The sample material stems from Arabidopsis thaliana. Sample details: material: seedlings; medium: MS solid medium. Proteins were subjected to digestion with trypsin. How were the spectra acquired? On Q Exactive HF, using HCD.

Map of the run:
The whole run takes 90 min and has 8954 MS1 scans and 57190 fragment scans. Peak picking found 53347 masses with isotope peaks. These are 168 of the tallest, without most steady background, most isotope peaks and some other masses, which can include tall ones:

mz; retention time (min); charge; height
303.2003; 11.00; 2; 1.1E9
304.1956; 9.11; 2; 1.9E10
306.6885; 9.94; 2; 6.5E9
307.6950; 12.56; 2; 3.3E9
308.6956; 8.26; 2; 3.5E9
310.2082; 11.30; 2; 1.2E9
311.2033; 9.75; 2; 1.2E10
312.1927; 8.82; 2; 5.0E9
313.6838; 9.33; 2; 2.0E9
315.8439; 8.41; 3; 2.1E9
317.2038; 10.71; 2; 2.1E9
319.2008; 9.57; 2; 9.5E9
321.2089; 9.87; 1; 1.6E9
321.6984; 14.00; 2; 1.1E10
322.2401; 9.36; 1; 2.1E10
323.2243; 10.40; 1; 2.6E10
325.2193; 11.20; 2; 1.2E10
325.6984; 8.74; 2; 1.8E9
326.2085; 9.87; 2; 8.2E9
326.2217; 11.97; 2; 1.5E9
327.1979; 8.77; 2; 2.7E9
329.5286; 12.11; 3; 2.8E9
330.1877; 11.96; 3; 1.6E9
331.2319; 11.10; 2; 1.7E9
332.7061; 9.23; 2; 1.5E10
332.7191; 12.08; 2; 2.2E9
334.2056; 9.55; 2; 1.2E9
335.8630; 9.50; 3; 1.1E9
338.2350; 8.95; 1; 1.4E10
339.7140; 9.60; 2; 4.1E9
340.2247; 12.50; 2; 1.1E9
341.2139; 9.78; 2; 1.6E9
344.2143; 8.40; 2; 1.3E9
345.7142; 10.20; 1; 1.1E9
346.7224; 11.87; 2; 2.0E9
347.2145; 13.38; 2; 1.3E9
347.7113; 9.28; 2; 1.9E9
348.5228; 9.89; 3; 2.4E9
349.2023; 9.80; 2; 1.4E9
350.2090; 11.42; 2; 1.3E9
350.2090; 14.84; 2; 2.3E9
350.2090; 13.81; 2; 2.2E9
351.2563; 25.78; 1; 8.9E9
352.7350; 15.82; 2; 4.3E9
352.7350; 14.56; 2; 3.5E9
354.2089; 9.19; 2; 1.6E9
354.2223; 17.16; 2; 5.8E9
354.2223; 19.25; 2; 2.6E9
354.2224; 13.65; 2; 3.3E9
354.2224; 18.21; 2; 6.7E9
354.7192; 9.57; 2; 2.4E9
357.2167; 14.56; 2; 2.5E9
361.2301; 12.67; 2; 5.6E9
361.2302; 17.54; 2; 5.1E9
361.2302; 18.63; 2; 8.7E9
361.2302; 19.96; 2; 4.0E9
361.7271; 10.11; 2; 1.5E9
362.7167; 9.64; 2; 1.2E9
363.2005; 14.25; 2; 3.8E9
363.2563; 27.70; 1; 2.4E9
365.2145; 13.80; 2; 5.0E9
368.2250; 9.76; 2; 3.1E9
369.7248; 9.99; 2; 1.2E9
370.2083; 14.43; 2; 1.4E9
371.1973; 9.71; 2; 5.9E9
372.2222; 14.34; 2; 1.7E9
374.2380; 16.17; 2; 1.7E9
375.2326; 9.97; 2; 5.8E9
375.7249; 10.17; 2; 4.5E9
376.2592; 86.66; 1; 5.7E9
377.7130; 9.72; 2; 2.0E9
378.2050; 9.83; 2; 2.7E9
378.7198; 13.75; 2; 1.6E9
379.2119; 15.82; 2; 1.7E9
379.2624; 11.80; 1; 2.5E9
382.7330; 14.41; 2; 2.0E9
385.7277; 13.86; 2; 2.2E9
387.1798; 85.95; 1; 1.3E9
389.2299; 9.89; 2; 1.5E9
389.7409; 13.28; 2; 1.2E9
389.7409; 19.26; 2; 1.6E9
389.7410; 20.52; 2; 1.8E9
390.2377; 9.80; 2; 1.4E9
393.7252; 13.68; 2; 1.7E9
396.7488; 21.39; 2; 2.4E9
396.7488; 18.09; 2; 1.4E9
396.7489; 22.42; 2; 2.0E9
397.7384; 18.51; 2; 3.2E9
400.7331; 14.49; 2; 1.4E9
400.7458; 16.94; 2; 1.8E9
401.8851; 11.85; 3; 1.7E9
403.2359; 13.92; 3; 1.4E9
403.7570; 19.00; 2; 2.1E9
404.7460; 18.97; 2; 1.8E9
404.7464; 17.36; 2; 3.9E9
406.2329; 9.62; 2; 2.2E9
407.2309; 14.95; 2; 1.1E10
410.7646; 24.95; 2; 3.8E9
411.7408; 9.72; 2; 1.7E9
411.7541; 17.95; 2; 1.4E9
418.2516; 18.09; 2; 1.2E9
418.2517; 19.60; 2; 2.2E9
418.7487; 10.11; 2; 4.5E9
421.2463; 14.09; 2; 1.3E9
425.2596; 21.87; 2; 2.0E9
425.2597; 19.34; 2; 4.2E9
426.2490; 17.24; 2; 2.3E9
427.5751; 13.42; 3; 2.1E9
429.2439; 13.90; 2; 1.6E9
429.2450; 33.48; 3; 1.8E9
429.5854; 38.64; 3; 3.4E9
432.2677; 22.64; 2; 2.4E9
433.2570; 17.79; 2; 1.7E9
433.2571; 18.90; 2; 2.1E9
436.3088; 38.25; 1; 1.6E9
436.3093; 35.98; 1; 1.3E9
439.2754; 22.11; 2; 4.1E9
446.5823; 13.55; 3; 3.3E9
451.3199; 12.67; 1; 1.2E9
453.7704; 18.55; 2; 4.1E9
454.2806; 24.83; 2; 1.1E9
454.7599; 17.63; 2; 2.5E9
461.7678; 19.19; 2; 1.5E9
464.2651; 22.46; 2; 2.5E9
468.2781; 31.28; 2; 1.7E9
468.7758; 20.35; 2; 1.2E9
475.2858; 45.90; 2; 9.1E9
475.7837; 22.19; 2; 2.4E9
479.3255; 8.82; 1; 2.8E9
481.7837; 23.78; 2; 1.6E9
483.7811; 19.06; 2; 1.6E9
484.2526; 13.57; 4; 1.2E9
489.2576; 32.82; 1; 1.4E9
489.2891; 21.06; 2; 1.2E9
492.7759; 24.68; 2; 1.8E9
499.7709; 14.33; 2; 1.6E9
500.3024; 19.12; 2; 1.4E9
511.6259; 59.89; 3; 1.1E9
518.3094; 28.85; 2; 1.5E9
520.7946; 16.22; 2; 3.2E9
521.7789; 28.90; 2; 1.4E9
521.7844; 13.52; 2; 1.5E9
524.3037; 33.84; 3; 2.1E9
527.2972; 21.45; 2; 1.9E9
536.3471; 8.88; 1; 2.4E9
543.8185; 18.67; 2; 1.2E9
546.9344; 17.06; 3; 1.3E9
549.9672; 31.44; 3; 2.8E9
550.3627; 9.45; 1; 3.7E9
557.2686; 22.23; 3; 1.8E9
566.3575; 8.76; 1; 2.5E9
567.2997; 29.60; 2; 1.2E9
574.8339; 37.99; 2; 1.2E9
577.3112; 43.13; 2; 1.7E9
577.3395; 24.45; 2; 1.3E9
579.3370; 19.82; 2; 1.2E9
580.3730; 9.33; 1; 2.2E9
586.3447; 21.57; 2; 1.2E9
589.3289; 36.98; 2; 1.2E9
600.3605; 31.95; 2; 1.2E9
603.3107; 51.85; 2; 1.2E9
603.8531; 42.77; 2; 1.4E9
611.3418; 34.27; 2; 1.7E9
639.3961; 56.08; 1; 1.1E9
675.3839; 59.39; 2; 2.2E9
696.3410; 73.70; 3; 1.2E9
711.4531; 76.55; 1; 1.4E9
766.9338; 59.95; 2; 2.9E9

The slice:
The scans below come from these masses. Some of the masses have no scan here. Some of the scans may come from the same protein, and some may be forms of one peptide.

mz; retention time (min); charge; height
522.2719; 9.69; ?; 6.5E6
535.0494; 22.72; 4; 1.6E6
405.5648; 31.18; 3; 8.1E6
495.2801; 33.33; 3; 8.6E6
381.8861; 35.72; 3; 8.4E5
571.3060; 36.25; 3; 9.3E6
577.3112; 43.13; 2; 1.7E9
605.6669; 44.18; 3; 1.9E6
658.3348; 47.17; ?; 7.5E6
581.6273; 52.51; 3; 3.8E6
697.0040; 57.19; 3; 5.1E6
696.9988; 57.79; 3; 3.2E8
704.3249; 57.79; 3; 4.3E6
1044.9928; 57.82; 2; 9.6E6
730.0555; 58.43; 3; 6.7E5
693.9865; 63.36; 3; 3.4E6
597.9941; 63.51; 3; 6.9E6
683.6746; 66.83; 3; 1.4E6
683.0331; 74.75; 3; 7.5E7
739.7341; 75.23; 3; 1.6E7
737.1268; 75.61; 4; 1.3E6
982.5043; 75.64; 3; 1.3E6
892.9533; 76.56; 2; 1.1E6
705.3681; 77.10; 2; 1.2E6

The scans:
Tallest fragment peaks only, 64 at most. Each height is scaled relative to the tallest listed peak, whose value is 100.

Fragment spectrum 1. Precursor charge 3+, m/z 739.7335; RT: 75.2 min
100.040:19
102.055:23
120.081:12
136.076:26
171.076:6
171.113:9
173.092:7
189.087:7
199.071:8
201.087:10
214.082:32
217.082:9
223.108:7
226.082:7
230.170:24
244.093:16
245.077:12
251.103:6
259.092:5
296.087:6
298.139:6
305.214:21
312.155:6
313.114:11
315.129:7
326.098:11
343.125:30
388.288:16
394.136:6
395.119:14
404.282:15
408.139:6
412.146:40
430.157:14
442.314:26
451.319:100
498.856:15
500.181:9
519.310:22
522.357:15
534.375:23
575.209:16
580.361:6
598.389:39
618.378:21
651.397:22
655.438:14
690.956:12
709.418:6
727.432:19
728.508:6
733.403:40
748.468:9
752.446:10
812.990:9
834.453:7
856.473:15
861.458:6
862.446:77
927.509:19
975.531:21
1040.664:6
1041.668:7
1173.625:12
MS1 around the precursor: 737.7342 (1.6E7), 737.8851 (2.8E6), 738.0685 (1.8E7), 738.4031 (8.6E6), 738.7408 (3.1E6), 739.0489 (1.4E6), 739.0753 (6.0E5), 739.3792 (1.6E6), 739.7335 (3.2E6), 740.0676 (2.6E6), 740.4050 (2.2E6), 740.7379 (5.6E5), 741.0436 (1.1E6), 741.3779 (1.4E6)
Labelled peaks: 100.040 b1, 102.055 imm E, 136.076 imm Y, 214.082 b2, 305.214 intact tag, 315.129 a3, 326.098 b3-NH3, 343.125 b3, 408.139 int. YED, 412.146 b4-H2O, 430.157 b4, 442.314 y2++, 451.319 y1, 498.856 y3++, 534.375 y4++, 575.209 b5-H2O, 655.438 y6++, 690.956 y7++, 748.468 y8++, 812.990 y9++
Match: [Acetyl]-GNESYEDAIEALK[TMTpro]K[TMTpro], 99%

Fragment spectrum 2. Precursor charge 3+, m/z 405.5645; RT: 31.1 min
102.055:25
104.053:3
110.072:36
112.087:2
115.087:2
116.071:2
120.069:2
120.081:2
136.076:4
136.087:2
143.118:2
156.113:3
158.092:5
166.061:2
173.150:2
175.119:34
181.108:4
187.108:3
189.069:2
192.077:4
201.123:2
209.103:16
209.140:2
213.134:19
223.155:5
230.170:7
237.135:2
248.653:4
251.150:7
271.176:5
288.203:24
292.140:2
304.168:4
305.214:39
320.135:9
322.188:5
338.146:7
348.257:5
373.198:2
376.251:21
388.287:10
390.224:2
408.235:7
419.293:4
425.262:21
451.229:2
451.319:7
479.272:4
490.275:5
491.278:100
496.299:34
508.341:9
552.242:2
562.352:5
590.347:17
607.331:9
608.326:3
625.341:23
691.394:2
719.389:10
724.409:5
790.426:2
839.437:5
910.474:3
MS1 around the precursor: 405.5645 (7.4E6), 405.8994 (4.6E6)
Labelled peaks: 102.055 imm E, 110.072 imm H, 112.087 imm R-NH3, 158.092 y1-NH3, 175.119 y1, 181.108 int. AH-CO, 209.103 int. AH, 213.134 y3++, 223.155 int. HL-CO, 248.653 y4++, 251.150 int. HL, 271.176 y2-NH3, 288.203 y2, 304.168 y5-H2O++, 305.214 intact tag, 320.135 int. EAH-H2O, 322.188 int. AHL, 338.146 int. EAH, 348.257 a1, 376.251 b1, 408.235 y3-NH3, 425.262 y3, 451.229 int. EAHL, 479.272 y4-NH3, 491.278 b2, 496.299 y4, 562.352 a3, 590.347 b3, 607.331 y5-H2O, 625.341 y5, 691.394 a4, 719.389 b4, 724.409 y6, 790.426 b5, 839.437 y7
Match: [TMTpro]-ADVEAHLR, 99%

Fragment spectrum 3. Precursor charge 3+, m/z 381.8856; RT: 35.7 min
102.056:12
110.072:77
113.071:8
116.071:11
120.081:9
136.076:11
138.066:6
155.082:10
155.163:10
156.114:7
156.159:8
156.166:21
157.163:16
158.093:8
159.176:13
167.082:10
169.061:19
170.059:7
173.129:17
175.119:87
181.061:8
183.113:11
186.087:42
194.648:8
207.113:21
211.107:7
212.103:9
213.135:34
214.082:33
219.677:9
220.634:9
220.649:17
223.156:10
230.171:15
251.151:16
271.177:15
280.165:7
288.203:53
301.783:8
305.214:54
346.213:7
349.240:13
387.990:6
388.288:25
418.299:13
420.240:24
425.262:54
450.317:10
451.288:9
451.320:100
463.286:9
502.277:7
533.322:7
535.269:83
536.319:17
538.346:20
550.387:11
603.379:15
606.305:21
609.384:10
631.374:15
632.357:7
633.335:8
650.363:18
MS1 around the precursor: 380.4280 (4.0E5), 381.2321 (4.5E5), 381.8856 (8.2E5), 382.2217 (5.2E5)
Labelled peaks: 110.072 imm H, 158.093 y1-NH3, 175.119 y1, 213.135 y3++, 271.177 y2-NH3, 288.203 y2, 305.214 intact tag, 420.240 b1, 425.262 y3, 535.269 b2, 538.346 y4, 606.305 b3, 609.384 y5
Match: [TMTpro]-DDALHLR, 99%

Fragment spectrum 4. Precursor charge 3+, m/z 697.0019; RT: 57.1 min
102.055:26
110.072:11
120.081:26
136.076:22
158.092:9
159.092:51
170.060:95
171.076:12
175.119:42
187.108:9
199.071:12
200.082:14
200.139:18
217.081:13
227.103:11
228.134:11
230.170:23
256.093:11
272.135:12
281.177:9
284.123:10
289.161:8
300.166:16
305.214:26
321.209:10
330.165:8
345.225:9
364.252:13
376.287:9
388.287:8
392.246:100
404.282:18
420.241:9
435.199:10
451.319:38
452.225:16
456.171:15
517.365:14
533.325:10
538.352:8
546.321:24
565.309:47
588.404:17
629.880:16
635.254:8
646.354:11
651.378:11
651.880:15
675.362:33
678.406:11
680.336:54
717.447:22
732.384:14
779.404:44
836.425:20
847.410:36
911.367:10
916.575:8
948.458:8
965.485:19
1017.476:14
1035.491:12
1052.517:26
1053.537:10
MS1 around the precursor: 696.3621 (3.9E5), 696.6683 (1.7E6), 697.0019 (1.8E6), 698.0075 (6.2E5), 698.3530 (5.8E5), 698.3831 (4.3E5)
Labelled peaks: 102.055 imm E, 120.081 imm F, 158.092 y1-NH3, 175.119 y1, 305.214 intact tag, 376.287 a1, 404.282 b1, 517.365 b2, 588.404 b3, 635.254 y5, 717.447 b4, 911.367 y7
Match: [TMTpro]-VLAESESSAFEDQC[Carbamidomethyl]GR, 90%

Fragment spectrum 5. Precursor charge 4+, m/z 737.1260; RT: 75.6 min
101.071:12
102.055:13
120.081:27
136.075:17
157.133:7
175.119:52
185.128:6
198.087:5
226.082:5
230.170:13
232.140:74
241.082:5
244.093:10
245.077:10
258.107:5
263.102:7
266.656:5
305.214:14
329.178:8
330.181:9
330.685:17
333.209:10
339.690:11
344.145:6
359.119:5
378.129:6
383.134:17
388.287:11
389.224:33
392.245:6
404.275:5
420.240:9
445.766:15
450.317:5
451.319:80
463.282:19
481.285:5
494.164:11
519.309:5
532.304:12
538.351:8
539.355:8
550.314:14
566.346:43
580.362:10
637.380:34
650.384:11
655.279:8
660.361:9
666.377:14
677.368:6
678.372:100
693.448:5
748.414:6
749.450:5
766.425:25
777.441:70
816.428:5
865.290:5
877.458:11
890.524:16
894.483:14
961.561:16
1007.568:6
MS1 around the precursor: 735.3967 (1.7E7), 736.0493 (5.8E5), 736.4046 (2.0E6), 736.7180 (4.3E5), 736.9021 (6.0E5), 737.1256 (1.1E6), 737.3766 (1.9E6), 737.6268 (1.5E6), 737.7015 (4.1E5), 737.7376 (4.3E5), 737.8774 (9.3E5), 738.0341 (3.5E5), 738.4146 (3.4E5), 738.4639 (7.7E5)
Labelled peaks: 101.071 imm Q, 102.055 imm E, 120.081 imm F, 157.133 int. LA-CO, 185.128 int. LA, 226.082 int. EN-H2O, 244.093 int. EN, 245.077 int. DE, 258.107 int. QE, 263.102 int. DF, 305.214 intact tag, 344.145 int. IDD, 359.119 int. DEN, 378.129 int. DDF, 392.245 b1, 451.319 y1, 463.282 b2, 532.304 b3-H2O, 550.314 b3, 566.346 y2, 637.380 y3, 660.361 b4-H2O, 678.372 b4, 748.414 y4-H2O, 749.450 a5, 766.425 y4, 777.441 b5, 877.458 y5-NH3, 890.524 b6, 894.483 y5, 961.561 b7, 1007.568 y6
Match: [TMTpro]-SASQVLAIDDFDENELQEADK[TMTpro], 99%

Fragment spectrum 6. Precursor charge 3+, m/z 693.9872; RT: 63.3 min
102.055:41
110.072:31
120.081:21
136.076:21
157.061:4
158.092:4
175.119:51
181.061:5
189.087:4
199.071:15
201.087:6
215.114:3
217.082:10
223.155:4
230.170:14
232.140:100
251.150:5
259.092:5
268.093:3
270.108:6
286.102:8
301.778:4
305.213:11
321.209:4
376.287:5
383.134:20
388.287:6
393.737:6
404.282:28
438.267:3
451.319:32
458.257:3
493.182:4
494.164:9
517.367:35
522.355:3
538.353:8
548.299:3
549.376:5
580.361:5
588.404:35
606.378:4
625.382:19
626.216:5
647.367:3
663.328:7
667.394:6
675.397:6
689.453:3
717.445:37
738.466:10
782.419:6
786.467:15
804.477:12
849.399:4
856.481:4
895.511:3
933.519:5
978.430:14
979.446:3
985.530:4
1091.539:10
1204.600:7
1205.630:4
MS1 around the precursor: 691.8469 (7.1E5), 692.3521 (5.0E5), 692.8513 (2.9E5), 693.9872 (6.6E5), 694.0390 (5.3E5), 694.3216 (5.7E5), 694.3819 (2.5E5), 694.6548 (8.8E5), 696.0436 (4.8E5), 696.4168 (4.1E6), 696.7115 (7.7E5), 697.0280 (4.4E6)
Compared with scan 4, this peptide measures about 9.04 Da lighter. The peaks in common include scan 4's b1, b2, b3, b4 and y1. Moved by the same mass: that scan's y5 to 626.216.
Labelled peaks: 102.055 imm E, 120.081 imm F, 158.092 y1-NH3, 175.119 y1, 189.087 int. ES-CO, 199.071 int. ES-H2O, 201.087 int. AE, 215.114 y2-NH3, 217.082 int. ES, 232.140 y2, 305.213 intact tag, 376.287 a1, 383.134 y3, 404.282 b1, 493.182 y4-H2O, 494.164 y4-NH3, 517.367 b2, 588.404 b3, 626.216 y5, 689.453 a4, 717.445 b4, 786.467 b5-H2O, 804.477 b5, 933.519 b6
Match: [TMTpro]-VLAESESSAFEDQC[Trioxidation]GR, 90%

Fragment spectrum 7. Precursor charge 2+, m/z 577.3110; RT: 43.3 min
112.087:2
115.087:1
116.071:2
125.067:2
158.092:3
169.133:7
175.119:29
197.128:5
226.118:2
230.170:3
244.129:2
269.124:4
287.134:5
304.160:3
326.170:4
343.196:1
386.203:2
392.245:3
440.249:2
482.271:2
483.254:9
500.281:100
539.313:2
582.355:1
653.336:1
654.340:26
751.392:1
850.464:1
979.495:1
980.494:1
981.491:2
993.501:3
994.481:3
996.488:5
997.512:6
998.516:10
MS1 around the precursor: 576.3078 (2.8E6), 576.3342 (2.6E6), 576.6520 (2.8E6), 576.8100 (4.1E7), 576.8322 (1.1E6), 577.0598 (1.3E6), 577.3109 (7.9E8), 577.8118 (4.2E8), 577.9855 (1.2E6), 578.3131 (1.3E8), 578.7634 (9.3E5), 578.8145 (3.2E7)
Labelled peaks: 112.087 imm R-NH3, 158.092 y1-NH3, 169.133 int. PV-CO, 175.119 y1, 197.128 int. PV, 287.134 y2-NH3, 304.160 y2, 326.170 int. PVE, 386.203 y3-NH3, 392.245 b1, 482.271 y4-H2O, 483.254 y4-NH3, 500.281 y4, 539.313 b2, 654.340 b3, 751.392 b4, 850.464 b5, 979.495 b6
Match: [TMTpro]-SFDPVER, 99%

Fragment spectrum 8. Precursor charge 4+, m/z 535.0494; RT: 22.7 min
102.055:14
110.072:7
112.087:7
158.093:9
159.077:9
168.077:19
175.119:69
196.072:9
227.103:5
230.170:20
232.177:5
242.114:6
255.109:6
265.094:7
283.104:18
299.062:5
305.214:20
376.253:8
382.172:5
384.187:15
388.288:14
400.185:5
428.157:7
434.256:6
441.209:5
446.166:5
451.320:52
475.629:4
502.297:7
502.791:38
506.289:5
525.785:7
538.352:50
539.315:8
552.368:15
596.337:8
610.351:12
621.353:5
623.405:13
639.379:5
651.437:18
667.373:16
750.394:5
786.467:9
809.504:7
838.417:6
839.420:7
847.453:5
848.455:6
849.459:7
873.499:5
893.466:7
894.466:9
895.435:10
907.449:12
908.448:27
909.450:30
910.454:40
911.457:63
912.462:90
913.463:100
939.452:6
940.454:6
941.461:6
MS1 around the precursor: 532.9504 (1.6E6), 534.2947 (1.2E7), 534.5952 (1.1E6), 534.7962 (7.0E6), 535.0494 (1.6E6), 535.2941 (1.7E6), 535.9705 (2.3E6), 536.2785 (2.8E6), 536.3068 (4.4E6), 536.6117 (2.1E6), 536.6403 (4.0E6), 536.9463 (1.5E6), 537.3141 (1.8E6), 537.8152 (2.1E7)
Labelled peaks: no assignments
Match: unassigned

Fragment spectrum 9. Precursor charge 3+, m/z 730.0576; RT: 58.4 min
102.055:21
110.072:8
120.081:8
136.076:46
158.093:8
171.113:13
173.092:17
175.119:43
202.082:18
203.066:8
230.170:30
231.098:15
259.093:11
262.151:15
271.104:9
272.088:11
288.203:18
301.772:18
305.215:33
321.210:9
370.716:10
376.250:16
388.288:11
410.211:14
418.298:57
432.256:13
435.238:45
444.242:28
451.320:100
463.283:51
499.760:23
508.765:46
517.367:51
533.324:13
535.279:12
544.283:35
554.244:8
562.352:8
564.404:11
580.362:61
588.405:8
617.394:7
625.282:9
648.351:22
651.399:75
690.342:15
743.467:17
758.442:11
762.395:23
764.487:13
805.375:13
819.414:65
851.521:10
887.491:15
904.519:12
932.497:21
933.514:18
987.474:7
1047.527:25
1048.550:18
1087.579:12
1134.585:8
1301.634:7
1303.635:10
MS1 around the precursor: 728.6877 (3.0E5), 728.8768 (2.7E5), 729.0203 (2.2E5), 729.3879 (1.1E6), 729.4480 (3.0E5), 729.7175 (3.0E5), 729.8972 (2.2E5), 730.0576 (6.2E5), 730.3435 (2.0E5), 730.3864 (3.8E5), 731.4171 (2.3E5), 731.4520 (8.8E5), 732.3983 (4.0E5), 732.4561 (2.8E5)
Labelled peaks: 102.055 imm E, 305.215 intact tag, 418.298 b1, 451.320 y1, 533.324 b2, 562.352 y2-H2O, 580.362 y2, 648.351 b3, 651.399 y3, 762.395 b4, 764.487 y4, 819.414 b5, 851.521 y5, 932.497 b6, 1047.527 b7
Match: [TMTpro]-LDDNGLDSSNSLAEK[TMTpro] picked at isotope +2, 98%

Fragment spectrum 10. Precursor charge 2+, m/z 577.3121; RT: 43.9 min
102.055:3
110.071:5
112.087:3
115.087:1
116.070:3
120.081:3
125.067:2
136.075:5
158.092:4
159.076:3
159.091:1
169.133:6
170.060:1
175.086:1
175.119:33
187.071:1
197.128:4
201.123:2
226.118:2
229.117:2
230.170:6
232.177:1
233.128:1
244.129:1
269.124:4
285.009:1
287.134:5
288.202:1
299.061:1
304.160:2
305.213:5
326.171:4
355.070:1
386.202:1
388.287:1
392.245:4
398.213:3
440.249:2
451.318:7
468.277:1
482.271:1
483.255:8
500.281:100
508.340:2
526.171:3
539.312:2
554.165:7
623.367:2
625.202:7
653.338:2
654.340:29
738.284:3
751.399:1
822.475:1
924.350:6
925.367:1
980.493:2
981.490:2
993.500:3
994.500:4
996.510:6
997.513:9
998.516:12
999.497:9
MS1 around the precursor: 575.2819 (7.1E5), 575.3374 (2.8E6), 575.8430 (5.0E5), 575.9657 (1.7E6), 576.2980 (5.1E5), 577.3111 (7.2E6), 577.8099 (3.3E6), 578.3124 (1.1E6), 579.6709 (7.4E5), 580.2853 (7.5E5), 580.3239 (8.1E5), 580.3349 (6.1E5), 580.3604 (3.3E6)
Same precursor as scan 7. Shared peaks include scan 7's b1, b2, b3, b4, y1, y2 and y4.
Labelled peaks: 102.055 imm E, 112.087 imm R-NH3, 120.081 imm F, 158.092 y1-NH3, 169.133 int. PV-CO, 175.119 y1, 197.128 int. PV, 201.123 int. VE-CO, 229.117 int. VE, 287.134 y2-NH3, 304.160 y2, 305.213 intact tag, 326.171 int. PVE, 386.202 y3-NH3, 392.245 b1, 482.271 y4-H2O, 483.255 y4-NH3, 500.281 y4, 539.312 b2, 654.340 b3, 751.399 b4
Match: [TMTpro]-SFDPVER, 99%

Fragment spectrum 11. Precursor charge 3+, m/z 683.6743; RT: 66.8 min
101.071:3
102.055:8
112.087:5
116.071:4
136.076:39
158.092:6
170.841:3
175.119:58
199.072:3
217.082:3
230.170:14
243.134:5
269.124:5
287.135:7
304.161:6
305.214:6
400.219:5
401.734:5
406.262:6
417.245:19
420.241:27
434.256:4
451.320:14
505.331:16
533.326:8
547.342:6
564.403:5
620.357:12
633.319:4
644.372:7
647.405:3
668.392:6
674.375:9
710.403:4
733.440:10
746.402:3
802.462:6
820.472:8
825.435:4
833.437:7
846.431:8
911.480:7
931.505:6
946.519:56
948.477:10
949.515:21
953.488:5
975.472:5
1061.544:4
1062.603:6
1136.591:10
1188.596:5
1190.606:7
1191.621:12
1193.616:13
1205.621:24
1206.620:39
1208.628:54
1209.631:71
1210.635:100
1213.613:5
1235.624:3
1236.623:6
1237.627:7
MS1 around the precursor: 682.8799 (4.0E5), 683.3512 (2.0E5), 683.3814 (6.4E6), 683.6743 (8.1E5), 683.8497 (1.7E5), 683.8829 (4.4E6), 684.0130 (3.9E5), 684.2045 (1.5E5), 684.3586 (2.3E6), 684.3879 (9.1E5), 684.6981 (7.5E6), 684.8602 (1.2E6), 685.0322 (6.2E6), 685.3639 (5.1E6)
Labelled peaks: 101.071 imm Q, 102.055 imm E, 112.087 imm R-NH3, 136.076 imm Y, 158.092 y1-NH3, 175.119 y1, 287.135 y2-NH3, 304.161 y2, 305.214 intact tag, 400.219 y3-NH3, 406.262 b1, 417.245 y3, 505.331 b2, 644.372 y5, 668.392 b3, 846.431 y7, 911.480 b5, 975.472 y8
Match: [TMTpro]-TVYQDYESDINIER, 99%
Probably mixed in: [TMTpro]-DLSLSELER (2+), giving 533.326 b2, 620.357 b3, 633.319 y5, 733.440 b4, 746.402 y6, 820.472 b5, 833.437 y7, 946.519 y8, 949.515 b6, 1062.603 b7

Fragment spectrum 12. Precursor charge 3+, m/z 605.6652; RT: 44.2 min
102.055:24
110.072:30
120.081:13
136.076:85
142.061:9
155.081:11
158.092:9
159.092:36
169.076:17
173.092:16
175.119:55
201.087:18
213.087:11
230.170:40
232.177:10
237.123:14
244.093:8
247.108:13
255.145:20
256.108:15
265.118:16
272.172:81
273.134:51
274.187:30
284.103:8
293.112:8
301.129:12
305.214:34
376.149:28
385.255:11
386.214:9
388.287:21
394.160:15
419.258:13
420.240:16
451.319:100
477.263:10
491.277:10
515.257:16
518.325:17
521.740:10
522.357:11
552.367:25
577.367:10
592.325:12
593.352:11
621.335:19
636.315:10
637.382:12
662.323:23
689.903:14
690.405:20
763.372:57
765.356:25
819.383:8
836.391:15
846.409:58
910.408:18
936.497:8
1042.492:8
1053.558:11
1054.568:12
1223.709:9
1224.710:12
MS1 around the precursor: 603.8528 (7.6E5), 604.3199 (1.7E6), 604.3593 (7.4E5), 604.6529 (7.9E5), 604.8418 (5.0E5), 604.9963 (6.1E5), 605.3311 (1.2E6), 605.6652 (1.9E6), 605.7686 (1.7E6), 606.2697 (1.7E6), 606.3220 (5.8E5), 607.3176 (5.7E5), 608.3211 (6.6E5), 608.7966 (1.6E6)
Labelled peaks: 102.055 imm E, 305.214 intact tag, 451.319 y1, 552.367 y2, 636.315 b3, 765.356 b4, 836.391 b5
Match: [TMTpro]-SDEEAAQDLTK[TMTpro], 90%

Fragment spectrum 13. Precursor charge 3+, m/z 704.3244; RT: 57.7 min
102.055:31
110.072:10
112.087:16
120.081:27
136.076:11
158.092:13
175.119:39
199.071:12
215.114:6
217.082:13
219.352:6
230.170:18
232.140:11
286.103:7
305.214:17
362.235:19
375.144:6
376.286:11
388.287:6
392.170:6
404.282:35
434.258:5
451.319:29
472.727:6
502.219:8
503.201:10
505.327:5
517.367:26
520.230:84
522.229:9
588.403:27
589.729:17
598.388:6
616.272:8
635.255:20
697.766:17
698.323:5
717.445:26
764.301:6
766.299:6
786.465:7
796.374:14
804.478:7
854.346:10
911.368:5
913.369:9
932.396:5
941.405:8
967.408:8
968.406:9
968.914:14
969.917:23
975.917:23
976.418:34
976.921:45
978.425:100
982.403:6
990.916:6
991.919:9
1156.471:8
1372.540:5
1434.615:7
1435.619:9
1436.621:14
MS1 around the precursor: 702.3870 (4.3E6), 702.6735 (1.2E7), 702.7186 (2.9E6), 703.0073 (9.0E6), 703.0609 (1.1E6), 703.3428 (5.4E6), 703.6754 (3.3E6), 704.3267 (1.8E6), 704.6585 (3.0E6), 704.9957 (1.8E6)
Relative to scan 4, the neutral mass is about 21.97 Da heavier. The peaks in common include that scan's b1, b2, b3, b4, y1, y5 and y7.
Labelled peaks: 102.055 imm E, 112.087 imm R-NH3, 120.081 imm F, 158.092 y1-NH3, 175.119 y1, 199.071 int. ES-H2O, 215.114 y2-NH3, 217.082 int. ES, 232.140 y2, 305.214 intact tag, 375.144 y3-NH3, 376.286 a1, 392.170 y3, 404.282 b1, 502.219 y4-H2O, 503.201 y4-NH3, 517.367 b2, 520.230 y4, 588.403 b3, 635.255 y5, 697.766 y12++, 698.323 parent-H2O+++, 717.445 b4, 764.301 y6, 786.465 b5-H2O, 804.478 b5, 854.346 y15++, 911.368 y7, 982.403 y8, 1156.471 y10
Match: [TMTpro]-VLAESESSAFEDQC[Carbamidomethyl]GR with a sodium ion in place of a proton (+21.982 Da); the site is not settled, 90%

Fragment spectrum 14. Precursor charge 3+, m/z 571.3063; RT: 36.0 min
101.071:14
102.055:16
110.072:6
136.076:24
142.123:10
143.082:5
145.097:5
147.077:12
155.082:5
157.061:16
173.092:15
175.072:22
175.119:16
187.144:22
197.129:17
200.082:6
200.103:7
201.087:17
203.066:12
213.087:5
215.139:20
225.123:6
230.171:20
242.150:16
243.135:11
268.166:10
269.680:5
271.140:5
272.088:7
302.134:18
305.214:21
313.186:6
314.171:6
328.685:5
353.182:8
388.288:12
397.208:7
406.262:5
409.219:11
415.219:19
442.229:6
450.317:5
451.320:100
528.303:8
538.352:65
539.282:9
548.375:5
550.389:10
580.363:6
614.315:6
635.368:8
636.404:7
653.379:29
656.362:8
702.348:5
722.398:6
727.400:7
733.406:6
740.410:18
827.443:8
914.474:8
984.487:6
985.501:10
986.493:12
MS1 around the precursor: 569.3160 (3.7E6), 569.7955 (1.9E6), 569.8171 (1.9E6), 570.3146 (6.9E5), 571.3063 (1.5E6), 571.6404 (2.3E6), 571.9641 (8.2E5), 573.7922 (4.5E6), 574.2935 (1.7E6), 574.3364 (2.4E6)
Labelled peaks: 101.071 imm Q, 102.055 imm E, 143.082 int. AA, 145.097 int. TA-CO, 147.077 int. SS-CO, 155.082 int. TA-H2O, 157.061 int. SS-H2O, 173.092 int. TA, 175.072 int. SS, 187.144 a2, 197.129 b2-H2O, 200.103 int. QA, 201.087 int. AE, 203.066 int. SD, 215.139 b2, 225.123 int. EL-H2O, 242.150 int. LQ, 243.135 int. EL, 268.166 b3-H2O, 269.680 y2++, 271.140 int. QAA, 302.134 int. TAE, 305.214 intact tag, 313.186 int. LQA, 314.171 int. AEL, 397.208 b4-H2O, 415.219 b4, 442.229 int. AELQ, 451.320 y1, 528.303 b5, 538.352 y2, 635.368 y3-H2O, 653.379 y3, 656.362 b6, 722.398 y4-H2O, 727.400 b7, 740.410 y4, 827.443 y5, 914.474 y6
Match: ITAELQAASSSDSK[TMTpro], 99%

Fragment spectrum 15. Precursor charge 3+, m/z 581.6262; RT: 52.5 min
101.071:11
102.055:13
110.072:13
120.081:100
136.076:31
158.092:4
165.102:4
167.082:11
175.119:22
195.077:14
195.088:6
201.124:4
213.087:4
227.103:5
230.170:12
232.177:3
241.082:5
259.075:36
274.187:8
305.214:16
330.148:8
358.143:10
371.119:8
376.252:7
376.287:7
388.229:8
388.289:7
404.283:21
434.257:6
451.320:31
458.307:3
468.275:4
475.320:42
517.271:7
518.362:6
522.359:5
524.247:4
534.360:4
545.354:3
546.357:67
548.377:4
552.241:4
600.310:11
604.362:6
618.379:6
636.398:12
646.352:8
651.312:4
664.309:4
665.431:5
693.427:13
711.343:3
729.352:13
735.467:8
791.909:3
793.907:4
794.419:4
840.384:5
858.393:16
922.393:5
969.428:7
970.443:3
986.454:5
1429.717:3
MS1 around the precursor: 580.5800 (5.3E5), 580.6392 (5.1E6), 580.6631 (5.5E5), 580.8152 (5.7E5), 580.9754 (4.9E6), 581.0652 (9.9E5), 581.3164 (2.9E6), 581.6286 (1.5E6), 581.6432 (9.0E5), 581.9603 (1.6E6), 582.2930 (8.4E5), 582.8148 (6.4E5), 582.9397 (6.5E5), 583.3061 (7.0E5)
Labelled peaks: 101.071 imm Q, 102.055 imm E, 120.081 imm F, 158.092 y1-NH3, 175.119 y1, 274.187 y2, 305.214 intact tag, 376.287 a1, 388.229 y3, 404.283 b1, 475.320 b2, 517.271 y4, 518.362 a3, 546.357 b3, 600.310 y5-CH4SO, 664.309 y5, 665.431 a4, 693.427 b4, 729.352 y6-CH4SO, 858.393 y7-CH4SO, 922.393 y7, 986.454 y8-CH4SO
Match: [TMTpro]-VAAFQEEM[Oxidation]ENVR, 99%

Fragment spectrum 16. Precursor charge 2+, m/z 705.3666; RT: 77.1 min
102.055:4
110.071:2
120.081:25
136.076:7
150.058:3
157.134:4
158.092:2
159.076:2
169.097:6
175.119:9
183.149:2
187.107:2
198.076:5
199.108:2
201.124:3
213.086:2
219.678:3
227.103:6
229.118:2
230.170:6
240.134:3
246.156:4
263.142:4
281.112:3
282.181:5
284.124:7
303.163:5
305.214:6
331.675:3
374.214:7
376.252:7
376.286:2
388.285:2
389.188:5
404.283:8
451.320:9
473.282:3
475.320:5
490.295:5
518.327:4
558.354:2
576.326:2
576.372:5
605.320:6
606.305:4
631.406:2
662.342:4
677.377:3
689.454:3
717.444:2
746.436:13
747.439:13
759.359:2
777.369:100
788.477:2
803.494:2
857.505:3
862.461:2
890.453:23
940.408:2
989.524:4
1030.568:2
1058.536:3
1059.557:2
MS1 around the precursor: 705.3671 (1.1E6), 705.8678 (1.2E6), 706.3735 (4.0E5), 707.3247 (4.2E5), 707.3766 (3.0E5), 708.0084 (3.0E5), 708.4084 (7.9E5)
Labelled peaks: 150.058 y1, 159.076 int. SA, 169.097 int. VS-H2O, 187.107 int. VS, 201.124 int. DI-CO, 229.118 int. DI, 263.142 y2, 305.214 intact tag, 376.252 b1, 490.295 b2, 605.320 b3, 662.342 b4, 759.359 b5-H2O, 777.369 b5, 862.461 a6, 890.453 b6, 989.524 b7, 1058.536 b8-H2O
Match: [TMTpro]-ANDGDIVSAIM, 99%

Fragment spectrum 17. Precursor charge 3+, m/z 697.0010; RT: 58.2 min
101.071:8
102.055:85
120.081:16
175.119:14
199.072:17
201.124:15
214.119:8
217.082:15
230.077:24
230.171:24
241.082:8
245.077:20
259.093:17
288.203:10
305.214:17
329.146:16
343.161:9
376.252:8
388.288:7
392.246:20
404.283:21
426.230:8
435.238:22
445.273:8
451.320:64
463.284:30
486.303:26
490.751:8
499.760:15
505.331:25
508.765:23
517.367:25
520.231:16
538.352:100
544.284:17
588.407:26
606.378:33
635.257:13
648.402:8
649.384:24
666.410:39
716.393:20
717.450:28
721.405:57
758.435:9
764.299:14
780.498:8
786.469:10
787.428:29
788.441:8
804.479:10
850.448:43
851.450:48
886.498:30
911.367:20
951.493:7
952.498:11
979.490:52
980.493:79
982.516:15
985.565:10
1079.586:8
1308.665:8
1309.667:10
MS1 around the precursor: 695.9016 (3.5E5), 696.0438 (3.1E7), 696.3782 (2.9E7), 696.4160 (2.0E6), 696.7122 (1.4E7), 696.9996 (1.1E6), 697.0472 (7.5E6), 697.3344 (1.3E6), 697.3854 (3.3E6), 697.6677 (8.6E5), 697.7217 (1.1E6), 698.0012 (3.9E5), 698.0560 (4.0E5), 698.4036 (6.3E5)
The same precursor as scan 4. The peaks in common include scan 4's b1, b2, b3, b4, y1, y5 and y7.
Labelled peaks: 101.071 imm Q, 102.055 imm E, 120.081 imm F, 175.119 y1, 305.214 intact tag, 404.283 b1, 517.367 b2, 520.231 y4, 588.407 b3, 635.257 y5, 717.450 b4, 764.299 y6, 786.469 b5-H2O, 804.479 b5, 911.367 y7
Match: [TMTpro]-VLAESESSAFEDQC[Carbamidomethyl]GR, 90%
Probably mixed in: [TMTpro]-SLTDEEVNDLQSK[TMTpro] (3+), giving 451.320 y1, 505.331 b2, 538.352 y2, 606.378 b3, 666.410 y3, 721.405 b4, 850.448 b5, 979.490 b6

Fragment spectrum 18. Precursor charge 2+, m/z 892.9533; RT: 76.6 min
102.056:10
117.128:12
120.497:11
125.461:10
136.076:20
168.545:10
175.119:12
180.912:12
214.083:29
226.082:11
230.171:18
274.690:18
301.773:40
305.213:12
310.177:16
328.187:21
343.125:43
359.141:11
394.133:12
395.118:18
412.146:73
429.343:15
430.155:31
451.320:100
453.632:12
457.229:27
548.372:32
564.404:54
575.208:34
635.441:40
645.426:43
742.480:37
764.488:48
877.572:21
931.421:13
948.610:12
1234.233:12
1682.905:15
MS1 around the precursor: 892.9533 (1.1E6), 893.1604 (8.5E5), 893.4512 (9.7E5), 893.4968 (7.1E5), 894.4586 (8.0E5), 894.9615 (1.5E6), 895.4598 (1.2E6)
Compared with scan 1, the neutral mass is about 432.29 Da lighter. Recurring here: that scan's b2, b3, b4 and y1.
Labelled peaks: 102.056 imm E, 136.076 imm Y, 214.083 b2, 305.213 intact tag, 343.125 b3, 412.146 b4-H2O, 430.155 b4, 451.320 y1, 564.404 y2, 575.208 b5-H2O, 635.441 y3, 764.488 y4, 877.572 y5, 948.610 y6
Match: [Acetyl]-GNESYEDAIEALK[TMTpro], 90%

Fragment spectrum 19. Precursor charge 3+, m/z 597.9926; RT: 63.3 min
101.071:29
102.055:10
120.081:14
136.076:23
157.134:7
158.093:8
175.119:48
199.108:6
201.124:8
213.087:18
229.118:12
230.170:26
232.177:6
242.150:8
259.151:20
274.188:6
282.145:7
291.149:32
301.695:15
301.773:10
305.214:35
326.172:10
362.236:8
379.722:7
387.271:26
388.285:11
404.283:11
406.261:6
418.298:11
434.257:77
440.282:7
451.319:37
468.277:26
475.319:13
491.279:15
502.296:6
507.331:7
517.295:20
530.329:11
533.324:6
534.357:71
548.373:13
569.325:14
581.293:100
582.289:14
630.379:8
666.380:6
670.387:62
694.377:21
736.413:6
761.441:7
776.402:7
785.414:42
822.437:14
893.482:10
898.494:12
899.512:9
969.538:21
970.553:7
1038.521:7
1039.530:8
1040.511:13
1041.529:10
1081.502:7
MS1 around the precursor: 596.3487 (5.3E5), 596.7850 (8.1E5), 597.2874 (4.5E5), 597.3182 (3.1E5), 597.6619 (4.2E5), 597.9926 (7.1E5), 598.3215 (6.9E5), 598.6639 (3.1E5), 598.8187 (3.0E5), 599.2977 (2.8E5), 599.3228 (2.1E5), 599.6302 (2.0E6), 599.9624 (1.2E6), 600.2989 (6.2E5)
Labelled peaks: 101.071 imm Q, 102.055 imm E, 158.093 y1-NH3, 175.119 y1, 201.124 int. ID-CO, 213.087 int. PD, 229.118 int. ID, 242.150 int. IQ, 274.188 y2, 305.214 intact tag, 326.172 int. PDI, 387.271 y3, 406.261 a1, 434.257 b1, 502.296 y4, 517.295 b2-CH4SO, 581.293 b2, 630.379 b3-CH4SO, 666.380 a3, 670.387 y6, 694.377 b3, 785.414 y7, 822.437 b4, 898.494 y8, 969.538 y9
Match: [TMTpro]-EM[Oxidation]IQAIDAPDIVR picked at isotope +1, 99%

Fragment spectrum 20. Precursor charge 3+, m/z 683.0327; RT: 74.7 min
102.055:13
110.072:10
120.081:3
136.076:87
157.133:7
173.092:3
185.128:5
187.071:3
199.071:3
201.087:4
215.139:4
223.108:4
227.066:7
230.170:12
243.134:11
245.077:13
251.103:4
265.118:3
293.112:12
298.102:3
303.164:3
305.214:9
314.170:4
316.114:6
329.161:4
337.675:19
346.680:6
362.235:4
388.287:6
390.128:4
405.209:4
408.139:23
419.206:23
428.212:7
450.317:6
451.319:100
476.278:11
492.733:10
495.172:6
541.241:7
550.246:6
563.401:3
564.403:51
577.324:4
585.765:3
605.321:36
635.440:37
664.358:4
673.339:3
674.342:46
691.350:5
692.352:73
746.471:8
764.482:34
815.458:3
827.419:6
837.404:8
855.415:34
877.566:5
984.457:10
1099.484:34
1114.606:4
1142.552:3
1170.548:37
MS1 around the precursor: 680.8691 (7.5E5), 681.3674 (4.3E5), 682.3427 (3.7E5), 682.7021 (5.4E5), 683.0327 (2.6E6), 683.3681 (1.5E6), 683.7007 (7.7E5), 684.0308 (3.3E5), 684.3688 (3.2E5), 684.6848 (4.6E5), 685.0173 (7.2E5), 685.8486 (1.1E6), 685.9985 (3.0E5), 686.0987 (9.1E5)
Against scan 18, this peptide measures about 262.18 Da heavier. Shared peaks include scan 18's y1, y2, y3, y4 and y5. Moved by the same mass: scan 18's b2 to 476.278, b3 to 605.321, b4 to 692.352.
Labelled peaks: 102.055 imm E, 136.076 imm Y, 157.133 int. AI-CO, 173.092 int. EA-CO, 185.128 int. AI, 187.071 int. DA, 201.087 int. EA, 215.139 int. IE-CO, 223.108 int. SY-CO, 227.066 int. ED-H2O, 243.134 int. IE, 245.077 int. ED, 251.103 int. SY, 265.118 int. YE-CO, 293.112 int. YE, 298.102 int. EDA-H2O, 305.214 intact tag, 314.170 int. AIE, 316.114 int. EDA, 362.235 b1, 390.128 int. YED-H2O, 408.139 int. YED, 451.319 y1, 476.278 b2, 495.172 int. SYED, 564.403 y2, 577.324 a3, 605.321 b3, 635.440 y3, 664.358 a4, 674.342 b4-H2O, 692.352 b4, 746.471 y4-H2O, 764.482 y4, 827.419 a5, 837.404 b5-H2O, 855.415 b5, 877.566 y5, 984.457 b6, 1099.484 b7
Match: [TMTpro]-GNESYEDAIEALK[TMTpro], 99%

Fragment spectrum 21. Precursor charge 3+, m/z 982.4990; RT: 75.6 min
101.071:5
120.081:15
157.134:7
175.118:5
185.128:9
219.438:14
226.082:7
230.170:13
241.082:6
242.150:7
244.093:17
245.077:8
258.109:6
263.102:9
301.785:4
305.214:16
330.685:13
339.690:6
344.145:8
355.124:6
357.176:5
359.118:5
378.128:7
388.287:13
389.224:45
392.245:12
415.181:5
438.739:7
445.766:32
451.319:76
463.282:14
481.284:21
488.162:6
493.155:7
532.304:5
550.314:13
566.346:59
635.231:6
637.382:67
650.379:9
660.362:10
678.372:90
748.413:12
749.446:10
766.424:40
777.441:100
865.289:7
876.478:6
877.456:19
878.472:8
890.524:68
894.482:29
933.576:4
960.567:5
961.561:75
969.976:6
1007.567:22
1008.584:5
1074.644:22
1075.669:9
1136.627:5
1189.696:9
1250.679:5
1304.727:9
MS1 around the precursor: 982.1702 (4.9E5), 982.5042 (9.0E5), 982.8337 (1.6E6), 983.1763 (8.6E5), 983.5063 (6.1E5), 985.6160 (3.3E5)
Same neutral mass as scan 5, in a different charge state and at about the same time. Shared peaks include that scan's b6, b7, y1, y2, y3, y4, y5 and y6.
Labelled peaks: 101.071 imm Q, 120.081 imm F, 157.134 int. LA-CO, 185.128 int. LA, 226.082 int. EN-H2O, 242.150 int. LQ, 244.093 int. EN, 245.077 int. DE, 258.109 int. QE, 263.102 int. DF, 305.214 intact tag, 344.145 int. IDD, 357.176 int. NEL, 359.118 int. DEN, 378.128 int. DDF, 392.245 b1, 415.181 int. AIDD, 438.739 y5-H2O++, 451.319 y1, 463.282 b2, 488.162 int. DENE, 493.155 int. DDFD, 532.304 b3-H2O, 550.314 b3, 566.346 y2, 637.382 y3, 650.379 a4, 660.362 b4-H2O, 678.372 b4, 748.413 y4-H2O, 749.446 a5, 766.424 y4, 777.441 b5, 876.478 y5-H2O, 877.456 y5-NH3, 890.524 b6, 894.482 y5, 961.561 b7, 1007.567 y6, 1074.644 b8
Match: [TMTpro]-SASQVLAIDDFDENELQEADK[TMTpro], 99%

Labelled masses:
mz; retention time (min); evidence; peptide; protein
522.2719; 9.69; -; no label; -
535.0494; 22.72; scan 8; no label; -
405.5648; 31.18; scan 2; [TMTpro]-ADVEAHLR; CDC5
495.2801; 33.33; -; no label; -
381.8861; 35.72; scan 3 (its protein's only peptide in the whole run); [TMTpro]-DDALHLR; HSP23.5 (rests on one peptide)
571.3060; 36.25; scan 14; ITAELQAASSSDSK[TMTpro]; BCA2
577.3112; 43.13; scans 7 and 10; [TMTpro]-SFDPVER; BCA2
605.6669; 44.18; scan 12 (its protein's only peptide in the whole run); [TMTpro]-SDEEAAQDLTK[TMTpro]; SCPL51 (rests on one peptide)
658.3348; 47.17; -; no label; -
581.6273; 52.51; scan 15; [TMTpro]-VAAFQEEM[Oxidation]ENVR; CDC5
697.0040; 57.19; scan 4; [TMTpro]-VLAESESSAFEDQC[Carbamidomethyl]GR; BCA2
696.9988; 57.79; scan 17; [TMTpro]-VLAESESSAFEDQC[Carbamidomethyl]GR; BCA2
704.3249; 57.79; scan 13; [TMTpro]-VLAESESSAFEDQC[Carbamidomethyl]GR plus a sodium ion in place of a proton (+21.982 Da), site not determined; BCA2
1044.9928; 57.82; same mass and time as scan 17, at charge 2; [TMTpro]-VLAESESSAFEDQC[Carbamidomethyl]GR; BCA2
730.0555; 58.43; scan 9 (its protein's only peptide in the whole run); [TMTpro]-LDDNGLDSSNSLAEK[TMTpro] picked at isotope +2; SCPL51 (rests on one peptide)
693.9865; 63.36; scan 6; [TMTpro]-VLAESESSAFEDQC[Trioxidation]GR; BCA2
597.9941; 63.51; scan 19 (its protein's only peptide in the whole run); [TMTpro]-EM[Oxidation]IQAIDAPDIVR picked at isotope +1; PAP8 (rests on one peptide)
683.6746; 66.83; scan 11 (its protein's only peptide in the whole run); [TMTpro]-TVYQDYESDINIER; Adenine nucleotide alpha hydrolases-like superfamily protein (Q93W91) (rests on one peptide)
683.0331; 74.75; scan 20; [TMTpro]-GNESYEDAIEALK[TMTpro]; BCA2
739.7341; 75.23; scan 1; [Acetyl]-GNESYEDAIEALK[TMTpro]K[TMTpro]; BCA2
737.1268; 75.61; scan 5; [TMTpro]-SASQVLAIDDFDENELQEADK[TMTpro]; CDC5
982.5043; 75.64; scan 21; [TMTpro]-SASQVLAIDDFDENELQEADK[TMTpro]; CDC5
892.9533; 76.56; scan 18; [Acetyl]-GNESYEDAIEALK[TMTpro]; BCA2
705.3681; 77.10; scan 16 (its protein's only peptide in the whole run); [TMTpro]-ANDGDIVSAIM; At1g33040 (rests on one peptide)

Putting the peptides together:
- Scans 1, 4, 6, 7, 10, 13, 14, 17, 18 and 20: 5 peptides of Beta carbonic anhydrase 2, chloroplastic (BCA2, P42737). These scans cover residues 74-87, 106-126 and 259-274 of its 331 residues.
- Scans 2, 5, 15 and 21: 3 peptides of Cell division cycle 5-like protein (CDC5, P92948). These scans cover residues 251-258, 615-635 and 690-701 of its 844 residues.
- Scans 9 and 12: 2 peptides of Serine carboxypeptidase-like 51 (SCPL51, Q67Y83). These scans cover residues 133-143 and 221-235 of its 461 residues.